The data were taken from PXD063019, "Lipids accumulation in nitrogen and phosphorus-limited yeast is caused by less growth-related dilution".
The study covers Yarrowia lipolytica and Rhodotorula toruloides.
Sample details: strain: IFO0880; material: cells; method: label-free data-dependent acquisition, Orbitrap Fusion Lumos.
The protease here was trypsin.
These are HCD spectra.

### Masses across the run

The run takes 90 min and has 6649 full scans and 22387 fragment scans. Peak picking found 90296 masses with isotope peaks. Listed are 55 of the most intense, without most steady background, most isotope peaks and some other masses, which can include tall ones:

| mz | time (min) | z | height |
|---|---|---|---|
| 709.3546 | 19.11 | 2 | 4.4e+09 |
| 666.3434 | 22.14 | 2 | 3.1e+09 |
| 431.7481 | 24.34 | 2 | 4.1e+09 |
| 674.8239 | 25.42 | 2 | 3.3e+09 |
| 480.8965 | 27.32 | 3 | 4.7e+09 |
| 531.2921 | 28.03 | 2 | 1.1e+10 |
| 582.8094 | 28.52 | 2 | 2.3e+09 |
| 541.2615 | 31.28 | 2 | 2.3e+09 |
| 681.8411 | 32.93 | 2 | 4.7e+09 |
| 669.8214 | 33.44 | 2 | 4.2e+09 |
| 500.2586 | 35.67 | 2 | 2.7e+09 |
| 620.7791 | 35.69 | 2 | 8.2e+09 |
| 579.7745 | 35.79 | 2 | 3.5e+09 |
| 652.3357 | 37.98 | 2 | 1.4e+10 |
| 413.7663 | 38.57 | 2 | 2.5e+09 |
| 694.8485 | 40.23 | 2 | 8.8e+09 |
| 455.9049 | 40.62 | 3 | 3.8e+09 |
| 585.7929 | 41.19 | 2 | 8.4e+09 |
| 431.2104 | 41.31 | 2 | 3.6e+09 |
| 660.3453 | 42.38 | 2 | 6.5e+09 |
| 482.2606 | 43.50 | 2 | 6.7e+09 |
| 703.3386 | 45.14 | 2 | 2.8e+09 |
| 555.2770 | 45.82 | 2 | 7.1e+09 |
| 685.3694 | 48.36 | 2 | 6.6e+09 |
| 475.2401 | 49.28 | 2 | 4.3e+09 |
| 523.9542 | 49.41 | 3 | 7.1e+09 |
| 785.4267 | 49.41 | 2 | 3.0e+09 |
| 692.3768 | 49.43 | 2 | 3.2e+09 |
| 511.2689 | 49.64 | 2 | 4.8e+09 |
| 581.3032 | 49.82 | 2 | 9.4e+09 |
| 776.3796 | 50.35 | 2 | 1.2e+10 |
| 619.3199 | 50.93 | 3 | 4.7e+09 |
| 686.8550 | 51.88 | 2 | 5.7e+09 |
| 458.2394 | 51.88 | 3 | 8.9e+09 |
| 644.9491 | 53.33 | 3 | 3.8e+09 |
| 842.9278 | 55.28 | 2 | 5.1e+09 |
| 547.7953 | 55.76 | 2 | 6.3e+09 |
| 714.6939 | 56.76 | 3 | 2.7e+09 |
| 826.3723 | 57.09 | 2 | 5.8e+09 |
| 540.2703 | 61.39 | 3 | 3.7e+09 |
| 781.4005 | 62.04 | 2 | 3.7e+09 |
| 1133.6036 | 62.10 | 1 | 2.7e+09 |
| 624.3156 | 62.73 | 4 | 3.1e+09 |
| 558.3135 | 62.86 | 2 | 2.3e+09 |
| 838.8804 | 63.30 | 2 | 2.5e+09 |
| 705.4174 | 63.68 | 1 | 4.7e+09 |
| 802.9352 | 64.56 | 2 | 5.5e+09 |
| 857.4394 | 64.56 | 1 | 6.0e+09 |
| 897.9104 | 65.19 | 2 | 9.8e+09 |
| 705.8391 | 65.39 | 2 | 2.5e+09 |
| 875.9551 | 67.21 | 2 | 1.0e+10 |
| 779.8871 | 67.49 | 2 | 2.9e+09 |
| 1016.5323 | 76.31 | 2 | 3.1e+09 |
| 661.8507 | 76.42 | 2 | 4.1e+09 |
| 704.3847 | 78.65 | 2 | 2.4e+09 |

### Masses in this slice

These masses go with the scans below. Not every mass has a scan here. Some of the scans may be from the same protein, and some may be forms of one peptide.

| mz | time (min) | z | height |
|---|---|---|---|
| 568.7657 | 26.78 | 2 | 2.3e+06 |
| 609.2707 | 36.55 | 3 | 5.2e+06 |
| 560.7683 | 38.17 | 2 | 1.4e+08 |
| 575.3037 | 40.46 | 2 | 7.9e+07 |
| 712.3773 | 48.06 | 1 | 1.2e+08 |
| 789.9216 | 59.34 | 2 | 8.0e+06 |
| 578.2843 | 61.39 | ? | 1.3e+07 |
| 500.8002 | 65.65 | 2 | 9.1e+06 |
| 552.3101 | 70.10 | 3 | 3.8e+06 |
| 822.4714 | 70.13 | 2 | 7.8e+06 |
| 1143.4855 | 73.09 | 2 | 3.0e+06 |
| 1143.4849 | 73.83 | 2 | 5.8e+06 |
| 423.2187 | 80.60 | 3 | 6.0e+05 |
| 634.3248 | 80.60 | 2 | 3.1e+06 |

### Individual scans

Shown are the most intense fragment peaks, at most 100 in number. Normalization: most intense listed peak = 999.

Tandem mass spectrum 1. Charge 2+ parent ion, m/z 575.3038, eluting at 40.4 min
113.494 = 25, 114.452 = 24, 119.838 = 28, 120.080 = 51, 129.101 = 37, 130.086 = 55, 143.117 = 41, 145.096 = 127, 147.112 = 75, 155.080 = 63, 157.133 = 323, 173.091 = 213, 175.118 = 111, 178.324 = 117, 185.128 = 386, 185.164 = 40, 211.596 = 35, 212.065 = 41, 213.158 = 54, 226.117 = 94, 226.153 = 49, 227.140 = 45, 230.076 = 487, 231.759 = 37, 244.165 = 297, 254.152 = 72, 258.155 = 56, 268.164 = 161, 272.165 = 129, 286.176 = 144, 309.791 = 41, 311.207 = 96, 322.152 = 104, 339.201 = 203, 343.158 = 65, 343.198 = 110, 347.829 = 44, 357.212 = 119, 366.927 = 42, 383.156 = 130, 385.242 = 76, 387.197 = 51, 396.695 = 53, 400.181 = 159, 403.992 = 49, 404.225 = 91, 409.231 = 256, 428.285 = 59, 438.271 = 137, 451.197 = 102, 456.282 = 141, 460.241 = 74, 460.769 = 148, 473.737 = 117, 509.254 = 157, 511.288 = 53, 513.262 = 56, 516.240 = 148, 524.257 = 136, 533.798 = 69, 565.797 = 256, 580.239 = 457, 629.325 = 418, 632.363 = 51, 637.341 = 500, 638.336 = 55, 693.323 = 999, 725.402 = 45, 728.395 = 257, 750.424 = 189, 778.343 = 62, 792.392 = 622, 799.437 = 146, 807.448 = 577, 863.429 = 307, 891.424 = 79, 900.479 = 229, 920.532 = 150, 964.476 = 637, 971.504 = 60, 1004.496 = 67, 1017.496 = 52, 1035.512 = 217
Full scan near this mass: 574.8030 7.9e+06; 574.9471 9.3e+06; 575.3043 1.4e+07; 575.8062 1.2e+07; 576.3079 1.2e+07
Suggested sequence: DNLGIIDHPR
Estimated confidence: confident
Close rivals: -
Protein: glycerol kinase (FGENESH: predicted gene_14.241, A0A0K3CQU6)
Annotated peaks:
175.12 y1
212.07 b2-H2O
230.08 b2
343.16 b3
383.16 b4-NH3
400.18 b4
404.23 y7++
409.23 y3
460.77 y8++
513.26 b5
524.26 y4
637.34 y5
750.42 y6
807.45 y7
920.53 y8
Further peaks fit a co-eluting peptide: IATAVLEEM[Oxidation]R/2 at m/z 574.80, with b2 185.13, b3 286.18, y2 322.15, b4 357.21, y3 451.20, b5 456.28, y4 580.24, y5 693.32, y6 792.39, y7 863.43, y8 964.48, y9 1035.51

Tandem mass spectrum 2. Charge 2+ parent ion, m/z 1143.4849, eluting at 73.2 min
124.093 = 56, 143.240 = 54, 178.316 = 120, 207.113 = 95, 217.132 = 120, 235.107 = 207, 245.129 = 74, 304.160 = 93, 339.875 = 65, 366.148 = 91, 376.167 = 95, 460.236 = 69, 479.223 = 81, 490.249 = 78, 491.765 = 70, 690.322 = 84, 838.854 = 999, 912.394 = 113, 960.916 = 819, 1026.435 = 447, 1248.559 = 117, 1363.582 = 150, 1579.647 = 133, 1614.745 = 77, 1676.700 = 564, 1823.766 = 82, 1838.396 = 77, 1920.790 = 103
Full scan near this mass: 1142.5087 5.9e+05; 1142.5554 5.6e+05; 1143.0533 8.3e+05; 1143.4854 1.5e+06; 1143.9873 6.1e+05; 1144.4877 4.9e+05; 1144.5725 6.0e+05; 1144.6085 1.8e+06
Suggested sequence: YAMPFPSEDEQDSVEAWER
Estimated confidence: confident
Close rivals: -
Protein: Breast carcinoma amplified sequence 2 (Rt10032_c07g3199, A0A511KFP3)
Annotated peaks:
207.11 a2
217.13 internal PF-CO
235.11 b2
245.13 internal PF
304.16 y2
366.15 b3
376.17 internal MPF
490.25 y3
690.32 y5
838.85 y14++
912.39 y15++
960.92 y16++
1026.44 y17++
1248.56 y10
1363.58 y11
1579.65 y13
1676.70 y14
1823.77 y15

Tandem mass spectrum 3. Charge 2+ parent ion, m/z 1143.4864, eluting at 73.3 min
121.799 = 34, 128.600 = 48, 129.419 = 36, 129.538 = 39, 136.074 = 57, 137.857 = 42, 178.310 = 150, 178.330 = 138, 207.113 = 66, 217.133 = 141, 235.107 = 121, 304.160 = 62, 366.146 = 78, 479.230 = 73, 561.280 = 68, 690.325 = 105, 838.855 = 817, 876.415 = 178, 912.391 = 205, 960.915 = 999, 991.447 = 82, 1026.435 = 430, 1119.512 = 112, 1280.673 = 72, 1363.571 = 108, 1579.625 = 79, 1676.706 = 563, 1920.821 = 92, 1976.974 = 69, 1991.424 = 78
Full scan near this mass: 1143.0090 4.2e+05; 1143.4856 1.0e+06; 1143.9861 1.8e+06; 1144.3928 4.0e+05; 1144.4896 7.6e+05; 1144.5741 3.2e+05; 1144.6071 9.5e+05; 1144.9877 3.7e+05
Same precursor as scan 2 and at about the same time. Recurring here: scan 2's y5, y11, y13, y14, y14++, y15++, y16++ and y17++.
Suggested sequence: YAMPFPSEDEQDSVEAWER
Estimated confidence: confident
Close rivals: -
Protein: Breast carcinoma amplified sequence 2 (Rt10032_c07g3199, A0A511KFP3)
Annotated peaks:
136.07 immonium Y
207.11 a2
235.11 b2
304.16 y2
366.15 b3
561.28 y4
690.33 y5
838.86 y14++
876.42 y7
912.39 y15++
960.92 y16++
991.45 y8
1026.44 y17++
1119.51 y9
1363.57 y11
1579.63 y13
1676.71 y14
1920.82 y16

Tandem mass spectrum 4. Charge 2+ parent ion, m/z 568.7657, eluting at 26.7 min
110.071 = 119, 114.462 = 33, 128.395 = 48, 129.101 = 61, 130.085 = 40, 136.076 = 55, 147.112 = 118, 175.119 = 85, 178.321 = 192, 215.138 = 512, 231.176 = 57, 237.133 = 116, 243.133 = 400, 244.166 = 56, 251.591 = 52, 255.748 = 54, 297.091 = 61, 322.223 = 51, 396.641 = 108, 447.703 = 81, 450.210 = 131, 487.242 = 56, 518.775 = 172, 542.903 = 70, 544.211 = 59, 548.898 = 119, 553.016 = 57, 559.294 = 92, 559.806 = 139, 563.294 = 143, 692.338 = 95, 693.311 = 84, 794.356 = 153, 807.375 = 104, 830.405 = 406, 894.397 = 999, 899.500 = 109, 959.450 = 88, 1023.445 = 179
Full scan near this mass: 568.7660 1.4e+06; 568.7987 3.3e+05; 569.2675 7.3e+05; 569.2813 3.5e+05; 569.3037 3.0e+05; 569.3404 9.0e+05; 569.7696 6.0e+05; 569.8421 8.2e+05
Suggested sequence: LESDELQM[Oxidation]R
Estimated confidence: confident
Close rivals: -
Protein: BY PROTMAP: gi|342319344|gb|EGU11293.1| Exosome complex exonuclease rrp4 [Rhodotorula glutinis ATCC 204091] (FGENESH: predicted gene_1.242, A0A0K3CB64)
Annotated peaks:
175.12 y1
215.14 a2
243.13 b2
447.70 y7++
450.21 y3
563.29 y4
692.34 y5
807.38 y6
894.40 y7
1023.45 y8

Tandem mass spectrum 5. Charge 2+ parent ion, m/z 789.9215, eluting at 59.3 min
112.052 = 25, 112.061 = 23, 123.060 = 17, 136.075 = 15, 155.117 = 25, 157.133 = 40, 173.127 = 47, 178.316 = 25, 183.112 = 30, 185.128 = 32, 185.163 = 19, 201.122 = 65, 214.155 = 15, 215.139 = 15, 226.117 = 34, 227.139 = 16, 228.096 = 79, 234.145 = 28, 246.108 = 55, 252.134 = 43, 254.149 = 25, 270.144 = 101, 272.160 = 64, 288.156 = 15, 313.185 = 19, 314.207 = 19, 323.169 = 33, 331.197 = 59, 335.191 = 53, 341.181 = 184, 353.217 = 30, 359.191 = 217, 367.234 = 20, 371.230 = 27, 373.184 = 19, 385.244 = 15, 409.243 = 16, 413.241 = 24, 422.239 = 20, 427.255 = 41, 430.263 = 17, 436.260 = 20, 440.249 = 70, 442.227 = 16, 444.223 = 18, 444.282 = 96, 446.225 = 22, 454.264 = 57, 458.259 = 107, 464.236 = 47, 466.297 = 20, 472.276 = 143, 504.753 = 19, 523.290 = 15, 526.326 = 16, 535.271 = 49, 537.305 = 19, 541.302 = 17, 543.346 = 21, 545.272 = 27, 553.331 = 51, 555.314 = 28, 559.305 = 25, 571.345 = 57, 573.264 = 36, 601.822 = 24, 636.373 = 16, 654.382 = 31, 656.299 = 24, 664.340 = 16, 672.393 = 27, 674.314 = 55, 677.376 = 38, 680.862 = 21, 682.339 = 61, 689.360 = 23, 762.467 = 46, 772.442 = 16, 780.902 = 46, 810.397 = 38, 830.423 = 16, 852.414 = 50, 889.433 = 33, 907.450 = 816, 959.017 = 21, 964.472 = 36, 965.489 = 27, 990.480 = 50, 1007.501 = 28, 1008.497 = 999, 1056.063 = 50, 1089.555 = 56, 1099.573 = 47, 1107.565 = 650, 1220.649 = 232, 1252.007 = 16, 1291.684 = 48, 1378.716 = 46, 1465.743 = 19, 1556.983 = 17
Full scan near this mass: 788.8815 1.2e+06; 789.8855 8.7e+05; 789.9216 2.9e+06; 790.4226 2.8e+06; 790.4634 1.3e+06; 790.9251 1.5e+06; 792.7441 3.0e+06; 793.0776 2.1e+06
Suggested sequence: LSSALVTPQFAETSK
Estimated confidence: confident
Close rivals: -
Protein: Proteophosphoglycan ppg4 (AAT19DRAFT_15035, A0A2T0A9L4)
Annotated peaks:
157.13 internal AL-CO
173.13 a2
183.11 b2-H2O
185.13 internal AL
201.12 b2
226.12 internal PQ
228.10 internal SSA-H2O
234.15 y2
246.11 internal SSA
254.15 internal SAL-H2O
270.14 b3-H2O
272.16 internal SAL
288.16 b3
314.21 internal LVT
331.20 a4
335.19 y3
341.18 b4-H2O
359.19 b4
371.23 internal SALV
373.18 internal PQF
385.24 internal ALVT
444.22 internal PQFA
444.28 a5
446.23 y4-H2O
454.26 b5-H2O
464.24 y4
472.28 b5
504.75 y9++
535.27 y5
543.35 a6
553.33 b6-H2O
571.35 b6
573.26 internal PQFAE
601.82 y11-H2O++
654.38 b7-H2O
672.39 b7
674.31 internal PQFAET
680.86 y13-H2O++
682.34 y6
810.40 y7
889.43 y8-H2O
907.45 y8
990.48 y9-H2O
1008.50 y9
1089.56 y10-H2O
1107.57 y10
1220.65 y11
1291.68 y12
1378.72 y13
1465.74 y14

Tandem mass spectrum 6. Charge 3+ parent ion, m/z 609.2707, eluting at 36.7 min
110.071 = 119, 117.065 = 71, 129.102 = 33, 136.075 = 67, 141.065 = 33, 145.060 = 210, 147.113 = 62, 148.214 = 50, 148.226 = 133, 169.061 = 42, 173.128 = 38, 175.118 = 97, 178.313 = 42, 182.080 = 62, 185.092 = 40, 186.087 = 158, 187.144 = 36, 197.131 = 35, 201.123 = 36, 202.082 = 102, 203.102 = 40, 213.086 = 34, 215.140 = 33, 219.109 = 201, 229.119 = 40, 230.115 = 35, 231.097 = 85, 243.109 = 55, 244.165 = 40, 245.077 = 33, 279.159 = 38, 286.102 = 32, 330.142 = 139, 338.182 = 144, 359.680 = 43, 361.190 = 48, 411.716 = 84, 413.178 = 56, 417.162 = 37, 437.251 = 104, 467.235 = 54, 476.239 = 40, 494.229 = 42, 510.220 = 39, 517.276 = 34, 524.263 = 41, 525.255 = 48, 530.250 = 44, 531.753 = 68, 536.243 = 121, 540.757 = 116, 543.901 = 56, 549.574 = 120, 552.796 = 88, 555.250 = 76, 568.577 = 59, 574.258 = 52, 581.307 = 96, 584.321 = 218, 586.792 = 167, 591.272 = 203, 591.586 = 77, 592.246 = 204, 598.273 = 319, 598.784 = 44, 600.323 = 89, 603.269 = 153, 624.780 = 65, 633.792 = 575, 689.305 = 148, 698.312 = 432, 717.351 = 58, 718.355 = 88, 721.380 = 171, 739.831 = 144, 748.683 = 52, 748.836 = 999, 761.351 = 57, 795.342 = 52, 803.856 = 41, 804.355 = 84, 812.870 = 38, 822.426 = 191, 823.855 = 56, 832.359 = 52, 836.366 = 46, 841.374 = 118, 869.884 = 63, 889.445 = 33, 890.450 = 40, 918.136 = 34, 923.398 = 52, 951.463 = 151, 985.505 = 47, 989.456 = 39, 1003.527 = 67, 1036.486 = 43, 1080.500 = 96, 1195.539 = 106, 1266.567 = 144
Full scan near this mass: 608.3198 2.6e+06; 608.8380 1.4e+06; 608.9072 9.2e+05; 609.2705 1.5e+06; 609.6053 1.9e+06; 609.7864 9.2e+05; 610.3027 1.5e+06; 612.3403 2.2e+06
Suggested sequence: SGGQTEADEETHFVYR
Estimated confidence: confident
Close rivals: -
Protein: RNA polymerase Rpc34 subunit-domain containing protein (FGENESH: predicted gene_3.663, A0A0K3CGR5)
Annotated peaks:
110.07 immonium H
117.07 a2
136.08 immonium Y
145.06 b2
175.12 y1
186.09 internal GQ
202.08 b3
203.10 internal TE-CO
213.09 internal TE-H2O
230.12 internal QT
231.10 internal TE
243.11 internal GGQ
245.08 internal DE
330.14 b4
338.18 y2
361.19 y5++
411.72 y6++
413.18 b5-H2O
417.16 internal TEAD
437.25 y3
467.24 y7-H2O++
476.24 y7++
531.75 y8-H2O++
540.76 y8++
584.32 y4
598.27 y9++
603.27 precursor-H2O+++
624.78 y10-H2O++
633.79 y10++
689.31 y11-H2O++
698.31 y11++
721.38 y5
739.83 y12-H2O++
748.84 y12++
803.86 y13-H2O++
804.36 y13-NH3++
812.87 y13++
822.43 y6
832.36 y14-H2O++
841.37 y14++
869.88 y15++
951.46 y7
1080.50 y8
1195.54 y9
1266.57 y10

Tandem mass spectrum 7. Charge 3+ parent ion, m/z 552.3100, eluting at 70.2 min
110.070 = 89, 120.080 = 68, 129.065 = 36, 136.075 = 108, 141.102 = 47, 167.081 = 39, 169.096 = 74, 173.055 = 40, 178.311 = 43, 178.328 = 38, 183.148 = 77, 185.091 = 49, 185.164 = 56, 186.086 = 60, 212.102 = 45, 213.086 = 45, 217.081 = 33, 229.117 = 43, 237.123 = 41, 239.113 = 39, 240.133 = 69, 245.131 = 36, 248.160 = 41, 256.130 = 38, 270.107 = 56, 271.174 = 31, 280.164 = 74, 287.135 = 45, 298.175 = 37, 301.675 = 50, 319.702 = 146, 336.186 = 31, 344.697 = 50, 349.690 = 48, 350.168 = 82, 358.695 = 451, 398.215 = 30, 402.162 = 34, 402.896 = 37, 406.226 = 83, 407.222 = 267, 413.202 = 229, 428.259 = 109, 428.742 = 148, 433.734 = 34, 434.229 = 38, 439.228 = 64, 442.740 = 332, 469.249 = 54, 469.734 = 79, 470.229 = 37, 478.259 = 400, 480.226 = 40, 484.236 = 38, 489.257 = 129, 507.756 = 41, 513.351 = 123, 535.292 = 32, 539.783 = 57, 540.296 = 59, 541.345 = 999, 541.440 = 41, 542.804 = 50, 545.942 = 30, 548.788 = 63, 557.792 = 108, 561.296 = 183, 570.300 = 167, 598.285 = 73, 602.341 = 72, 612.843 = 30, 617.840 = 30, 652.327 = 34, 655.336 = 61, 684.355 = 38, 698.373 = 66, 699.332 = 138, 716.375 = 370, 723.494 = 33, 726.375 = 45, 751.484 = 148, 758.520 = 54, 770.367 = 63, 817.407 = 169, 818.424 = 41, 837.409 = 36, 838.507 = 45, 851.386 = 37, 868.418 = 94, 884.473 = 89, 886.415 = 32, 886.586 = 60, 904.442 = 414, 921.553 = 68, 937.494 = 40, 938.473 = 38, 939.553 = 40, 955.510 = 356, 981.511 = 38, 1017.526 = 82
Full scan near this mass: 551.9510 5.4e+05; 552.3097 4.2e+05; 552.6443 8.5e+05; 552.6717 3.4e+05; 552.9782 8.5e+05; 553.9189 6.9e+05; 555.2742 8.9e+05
Suggested sequence: RLTGLPLSTYFSATK
Estimated confidence: confident
Close rivals: -
Protein: glycerol kinase (FGENESH: predicted gene_14.241, A0A0K3CQU6)
Annotated peaks:
120.08 immonium F
136.08 immonium Y
248.16 y2
271.17 b5++
280.16 internal PLS-H2O
298.18 internal PLS
319.70 b6++
350.17 y6-NH3++
406.23 y4
428.26 b4
513.35 a5
535.29 y5-H2O
541.35 b5
542.80 b10-H2O++
548.79 y10-H2O++
557.79 y10++
684.36 y13-H2O++
699.33 y6-NH3
751.48 b7
817.41 y7
838.51 b8
886.42 y8-H2O
904.44 y8
921.55 b9-H2O
939.55 b9
1017.53 y9

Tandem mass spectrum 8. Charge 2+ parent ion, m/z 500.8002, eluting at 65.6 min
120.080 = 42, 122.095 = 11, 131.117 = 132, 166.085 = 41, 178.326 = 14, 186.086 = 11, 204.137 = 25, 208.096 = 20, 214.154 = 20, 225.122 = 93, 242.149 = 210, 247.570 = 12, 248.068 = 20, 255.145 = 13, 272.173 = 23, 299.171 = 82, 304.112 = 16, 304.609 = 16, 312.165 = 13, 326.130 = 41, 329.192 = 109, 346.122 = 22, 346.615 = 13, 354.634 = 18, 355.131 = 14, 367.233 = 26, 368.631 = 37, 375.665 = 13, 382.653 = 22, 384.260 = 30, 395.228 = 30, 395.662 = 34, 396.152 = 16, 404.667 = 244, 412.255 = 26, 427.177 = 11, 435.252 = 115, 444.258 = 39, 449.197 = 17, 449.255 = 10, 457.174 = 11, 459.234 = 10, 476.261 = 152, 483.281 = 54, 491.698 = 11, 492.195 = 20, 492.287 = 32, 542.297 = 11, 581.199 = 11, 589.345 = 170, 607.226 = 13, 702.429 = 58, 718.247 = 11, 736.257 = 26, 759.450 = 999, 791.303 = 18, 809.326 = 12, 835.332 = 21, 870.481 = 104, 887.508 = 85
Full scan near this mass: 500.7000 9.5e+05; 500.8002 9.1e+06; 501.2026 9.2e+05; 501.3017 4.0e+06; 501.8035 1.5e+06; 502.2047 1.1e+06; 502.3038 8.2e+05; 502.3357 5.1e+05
Suggested sequence: LQGLLFGPR
Estimated confidence: confident
Close rivals: -
Protein: Proteophosphoglycan ppg4 (AAT19DRAFT_15035, A0A2T0A9L4)
Annotated peaks:
120.08 immonium F
186.09 internal QG
214.15 a2
225.12 b2-NH3
242.15 b2
255.15 y2-NH3
272.17 y2
299.17 b3
312.17 y3-NH3
329.19 y3
384.26 a4
395.23 b4-NH3
412.26 b4
444.26 y8++
459.23 y4-NH3
476.26 y4
492.29 precursor-NH3++
589.35 y5
702.43 y6
759.45 y7
870.48 y8-NH3
887.51 y8

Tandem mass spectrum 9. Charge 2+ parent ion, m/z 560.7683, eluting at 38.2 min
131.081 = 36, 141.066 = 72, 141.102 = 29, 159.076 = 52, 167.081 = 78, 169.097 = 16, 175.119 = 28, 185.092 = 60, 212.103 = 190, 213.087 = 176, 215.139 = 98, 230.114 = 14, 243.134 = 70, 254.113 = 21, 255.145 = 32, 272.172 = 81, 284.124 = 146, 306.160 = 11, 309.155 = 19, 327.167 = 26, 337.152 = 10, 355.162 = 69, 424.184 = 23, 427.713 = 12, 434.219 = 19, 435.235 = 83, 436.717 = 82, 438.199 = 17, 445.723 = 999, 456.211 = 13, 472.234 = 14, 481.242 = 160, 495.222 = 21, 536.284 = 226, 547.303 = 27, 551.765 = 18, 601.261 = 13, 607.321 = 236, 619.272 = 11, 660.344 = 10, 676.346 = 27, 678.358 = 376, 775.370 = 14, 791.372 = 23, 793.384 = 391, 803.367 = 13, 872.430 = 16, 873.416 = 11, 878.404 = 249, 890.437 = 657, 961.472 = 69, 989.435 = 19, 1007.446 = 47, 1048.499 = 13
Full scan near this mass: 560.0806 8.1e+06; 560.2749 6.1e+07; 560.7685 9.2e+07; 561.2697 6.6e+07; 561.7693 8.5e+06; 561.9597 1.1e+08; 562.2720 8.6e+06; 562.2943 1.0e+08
Compared with scan 4, the neutral mass is about 15.99 Da lighter. Recurring here: that scan's b2 and y1. Shifted by that mass: that scan's y3 to 434.22, y4 to 547.30, y5 to 676.35, y6 to 791.37, y7 to 878.40.
Suggested sequence: LESDELQMR
Estimated confidence: probable
Close rivals: -
Protein: BY PROTMAP: gi|342319344|gb|EGU11293.1| Exosome complex exonuclease rrp4 [Rhodotorula glutinis ATCC 204091] (FGENESH: predicted gene_1.242, A0A0K3CB64)
Annotated peaks:
175.12 y1
215.14 a2
243.13 b2
306.16 y2
434.22 y3
495.22 y8-H2O++
547.30 y4
551.77 precursor-H2O++
676.35 y5
791.37 y6
878.40 y7
989.44 y8-H2O
1007.45 y8

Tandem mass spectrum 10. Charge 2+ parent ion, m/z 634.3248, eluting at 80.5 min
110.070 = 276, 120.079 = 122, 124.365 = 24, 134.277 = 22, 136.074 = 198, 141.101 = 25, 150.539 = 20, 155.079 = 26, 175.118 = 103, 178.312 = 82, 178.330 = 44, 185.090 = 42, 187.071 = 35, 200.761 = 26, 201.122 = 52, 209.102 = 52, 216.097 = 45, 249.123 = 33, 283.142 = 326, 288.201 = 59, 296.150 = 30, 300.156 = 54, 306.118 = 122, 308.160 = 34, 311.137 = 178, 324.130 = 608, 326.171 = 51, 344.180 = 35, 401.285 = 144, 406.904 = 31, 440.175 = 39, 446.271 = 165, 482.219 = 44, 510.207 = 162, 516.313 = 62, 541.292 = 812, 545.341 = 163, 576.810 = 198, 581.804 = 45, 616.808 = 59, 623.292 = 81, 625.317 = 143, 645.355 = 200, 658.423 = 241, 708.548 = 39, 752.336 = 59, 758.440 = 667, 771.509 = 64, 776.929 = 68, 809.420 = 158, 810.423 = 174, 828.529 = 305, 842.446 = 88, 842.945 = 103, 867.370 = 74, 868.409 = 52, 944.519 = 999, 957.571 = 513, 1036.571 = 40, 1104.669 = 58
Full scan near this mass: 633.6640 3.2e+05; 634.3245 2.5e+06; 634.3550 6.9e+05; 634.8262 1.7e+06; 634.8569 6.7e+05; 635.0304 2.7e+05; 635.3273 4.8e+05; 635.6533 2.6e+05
Suggested sequence: DAHWLEDLIR
Estimated confidence: confident
Close rivals: -
Protein: Proteophosphoglycan ppg4 (AAT19DRAFT_16563, A0A2T0A3Q5)
Annotated peaks:
110.07 immonium H
175.12 y1
187.07 b2
209.10 internal AH
288.20 y2
306.12 b3-H2O
324.13 b3
401.29 y3
510.21 b4
516.31 y4
541.29 y8++
576.81 y9++
623.29 b5
625.32 precursor-H2O++
645.36 y5
752.34 b6
758.44 y6
944.52 y7

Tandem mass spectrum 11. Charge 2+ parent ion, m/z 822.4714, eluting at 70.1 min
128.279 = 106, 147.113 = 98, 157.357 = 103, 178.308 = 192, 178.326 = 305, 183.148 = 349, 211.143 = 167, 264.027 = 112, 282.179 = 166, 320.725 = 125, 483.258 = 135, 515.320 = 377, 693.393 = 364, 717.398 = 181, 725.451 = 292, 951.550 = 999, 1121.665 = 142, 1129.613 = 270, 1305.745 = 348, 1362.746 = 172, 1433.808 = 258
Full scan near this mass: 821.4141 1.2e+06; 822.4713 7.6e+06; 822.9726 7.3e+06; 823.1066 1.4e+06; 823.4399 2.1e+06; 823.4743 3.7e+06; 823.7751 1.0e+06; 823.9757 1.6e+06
Suggested sequence: PLAGPSGLPEPLPAVTK
Estimated confidence: confident
Close rivals: -
Protein: Peroxisomal biogenesis factor 11 (FGENESH: predicted gene_6.467, A0A0K3CD66)
Annotated peaks:
147.11 y1
183.15 a2
211.14 b2
282.18 b3
515.32 y5
693.39 b8
717.40 y15++
725.45 y7
951.55 y9
1121.67 y11
1129.61 b12
1305.75 y13
1362.75 y14
1433.81 y15

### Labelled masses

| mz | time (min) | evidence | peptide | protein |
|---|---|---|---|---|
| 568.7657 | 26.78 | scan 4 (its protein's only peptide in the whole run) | LESDELQM[Oxidation]R | BY PROTMAP: gi|342319344|gb|EGU11293.1| Exosome complex exonuclease rrp4 [Rhodotorula glutinis ATCC 204091] (A0A0K3CB64) (rests on one peptide) |
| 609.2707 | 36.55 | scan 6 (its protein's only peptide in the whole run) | SGGQTEADEETHFVYR | RNA polymerase Rpc34 subunit-domain containing protein (A0A0K3CGR5) (rests on one peptide) |
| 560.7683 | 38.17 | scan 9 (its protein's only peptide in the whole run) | LESDELQMR | BY PROTMAP: gi|342319344|gb|EGU11293.1| Exosome complex exonuclease rrp4 [Rhodotorula glutinis ATCC 204091] (A0A0K3CB64) (rests on one peptide) |
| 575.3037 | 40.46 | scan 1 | DNLGIIDHPR | glycerol kinase (A0A0K3CQU6) |
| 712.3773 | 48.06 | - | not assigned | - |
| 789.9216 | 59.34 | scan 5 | LSSALVTPQFAETSK | Proteophosphoglycan ppg4 (A0A2T0A9L4) |
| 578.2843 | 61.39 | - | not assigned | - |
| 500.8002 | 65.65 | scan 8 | LQGLLFGPR | Proteophosphoglycan ppg4 (A0A2T0A9L4) |
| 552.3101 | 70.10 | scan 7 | RLTGLPLSTYFSATK | glycerol kinase (A0A0K3CQU6) |
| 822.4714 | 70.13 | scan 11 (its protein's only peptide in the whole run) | PLAGPSGLPEPLPAVTK | Peroxisomal biogenesis factor 11 (A0A0K3CD66) (rests on one peptide) |
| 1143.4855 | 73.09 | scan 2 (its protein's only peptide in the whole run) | YAMPFPSEDEQDSVEAWER | Breast carcinoma amplified sequence 2 (A0A511KFP3) (rests on one peptide) |
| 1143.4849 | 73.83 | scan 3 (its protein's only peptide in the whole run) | YAMPFPSEDEQDSVEAWER | Breast carcinoma amplified sequence 2 (A0A511KFP3) (rests on one peptide) |
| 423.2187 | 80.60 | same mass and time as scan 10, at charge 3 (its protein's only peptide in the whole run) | DAHWLEDLIR | Proteophosphoglycan ppg4 (A0A2T0A3Q5) (rests on one peptide) |
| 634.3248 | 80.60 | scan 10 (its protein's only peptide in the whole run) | DAHWLEDLIR | Proteophosphoglycan ppg4 (A0A2T0A3Q5) (rests on one peptide) |

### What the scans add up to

- Scans 1 and 7: 2 peptides of glycerol kinase (FGENESH: predicted gene_14.241, A0A0K3CQU6). These scans cover residues 179-193 and 375-384 of its 588 residues.
- Scans 5 and 8: 2 peptides of Proteophosphoglycan ppg4 (AAT19DRAFT_15035, A0A2T0A9L4). These scans cover residues 890-898 and 1413-1427 of its 1604 residues.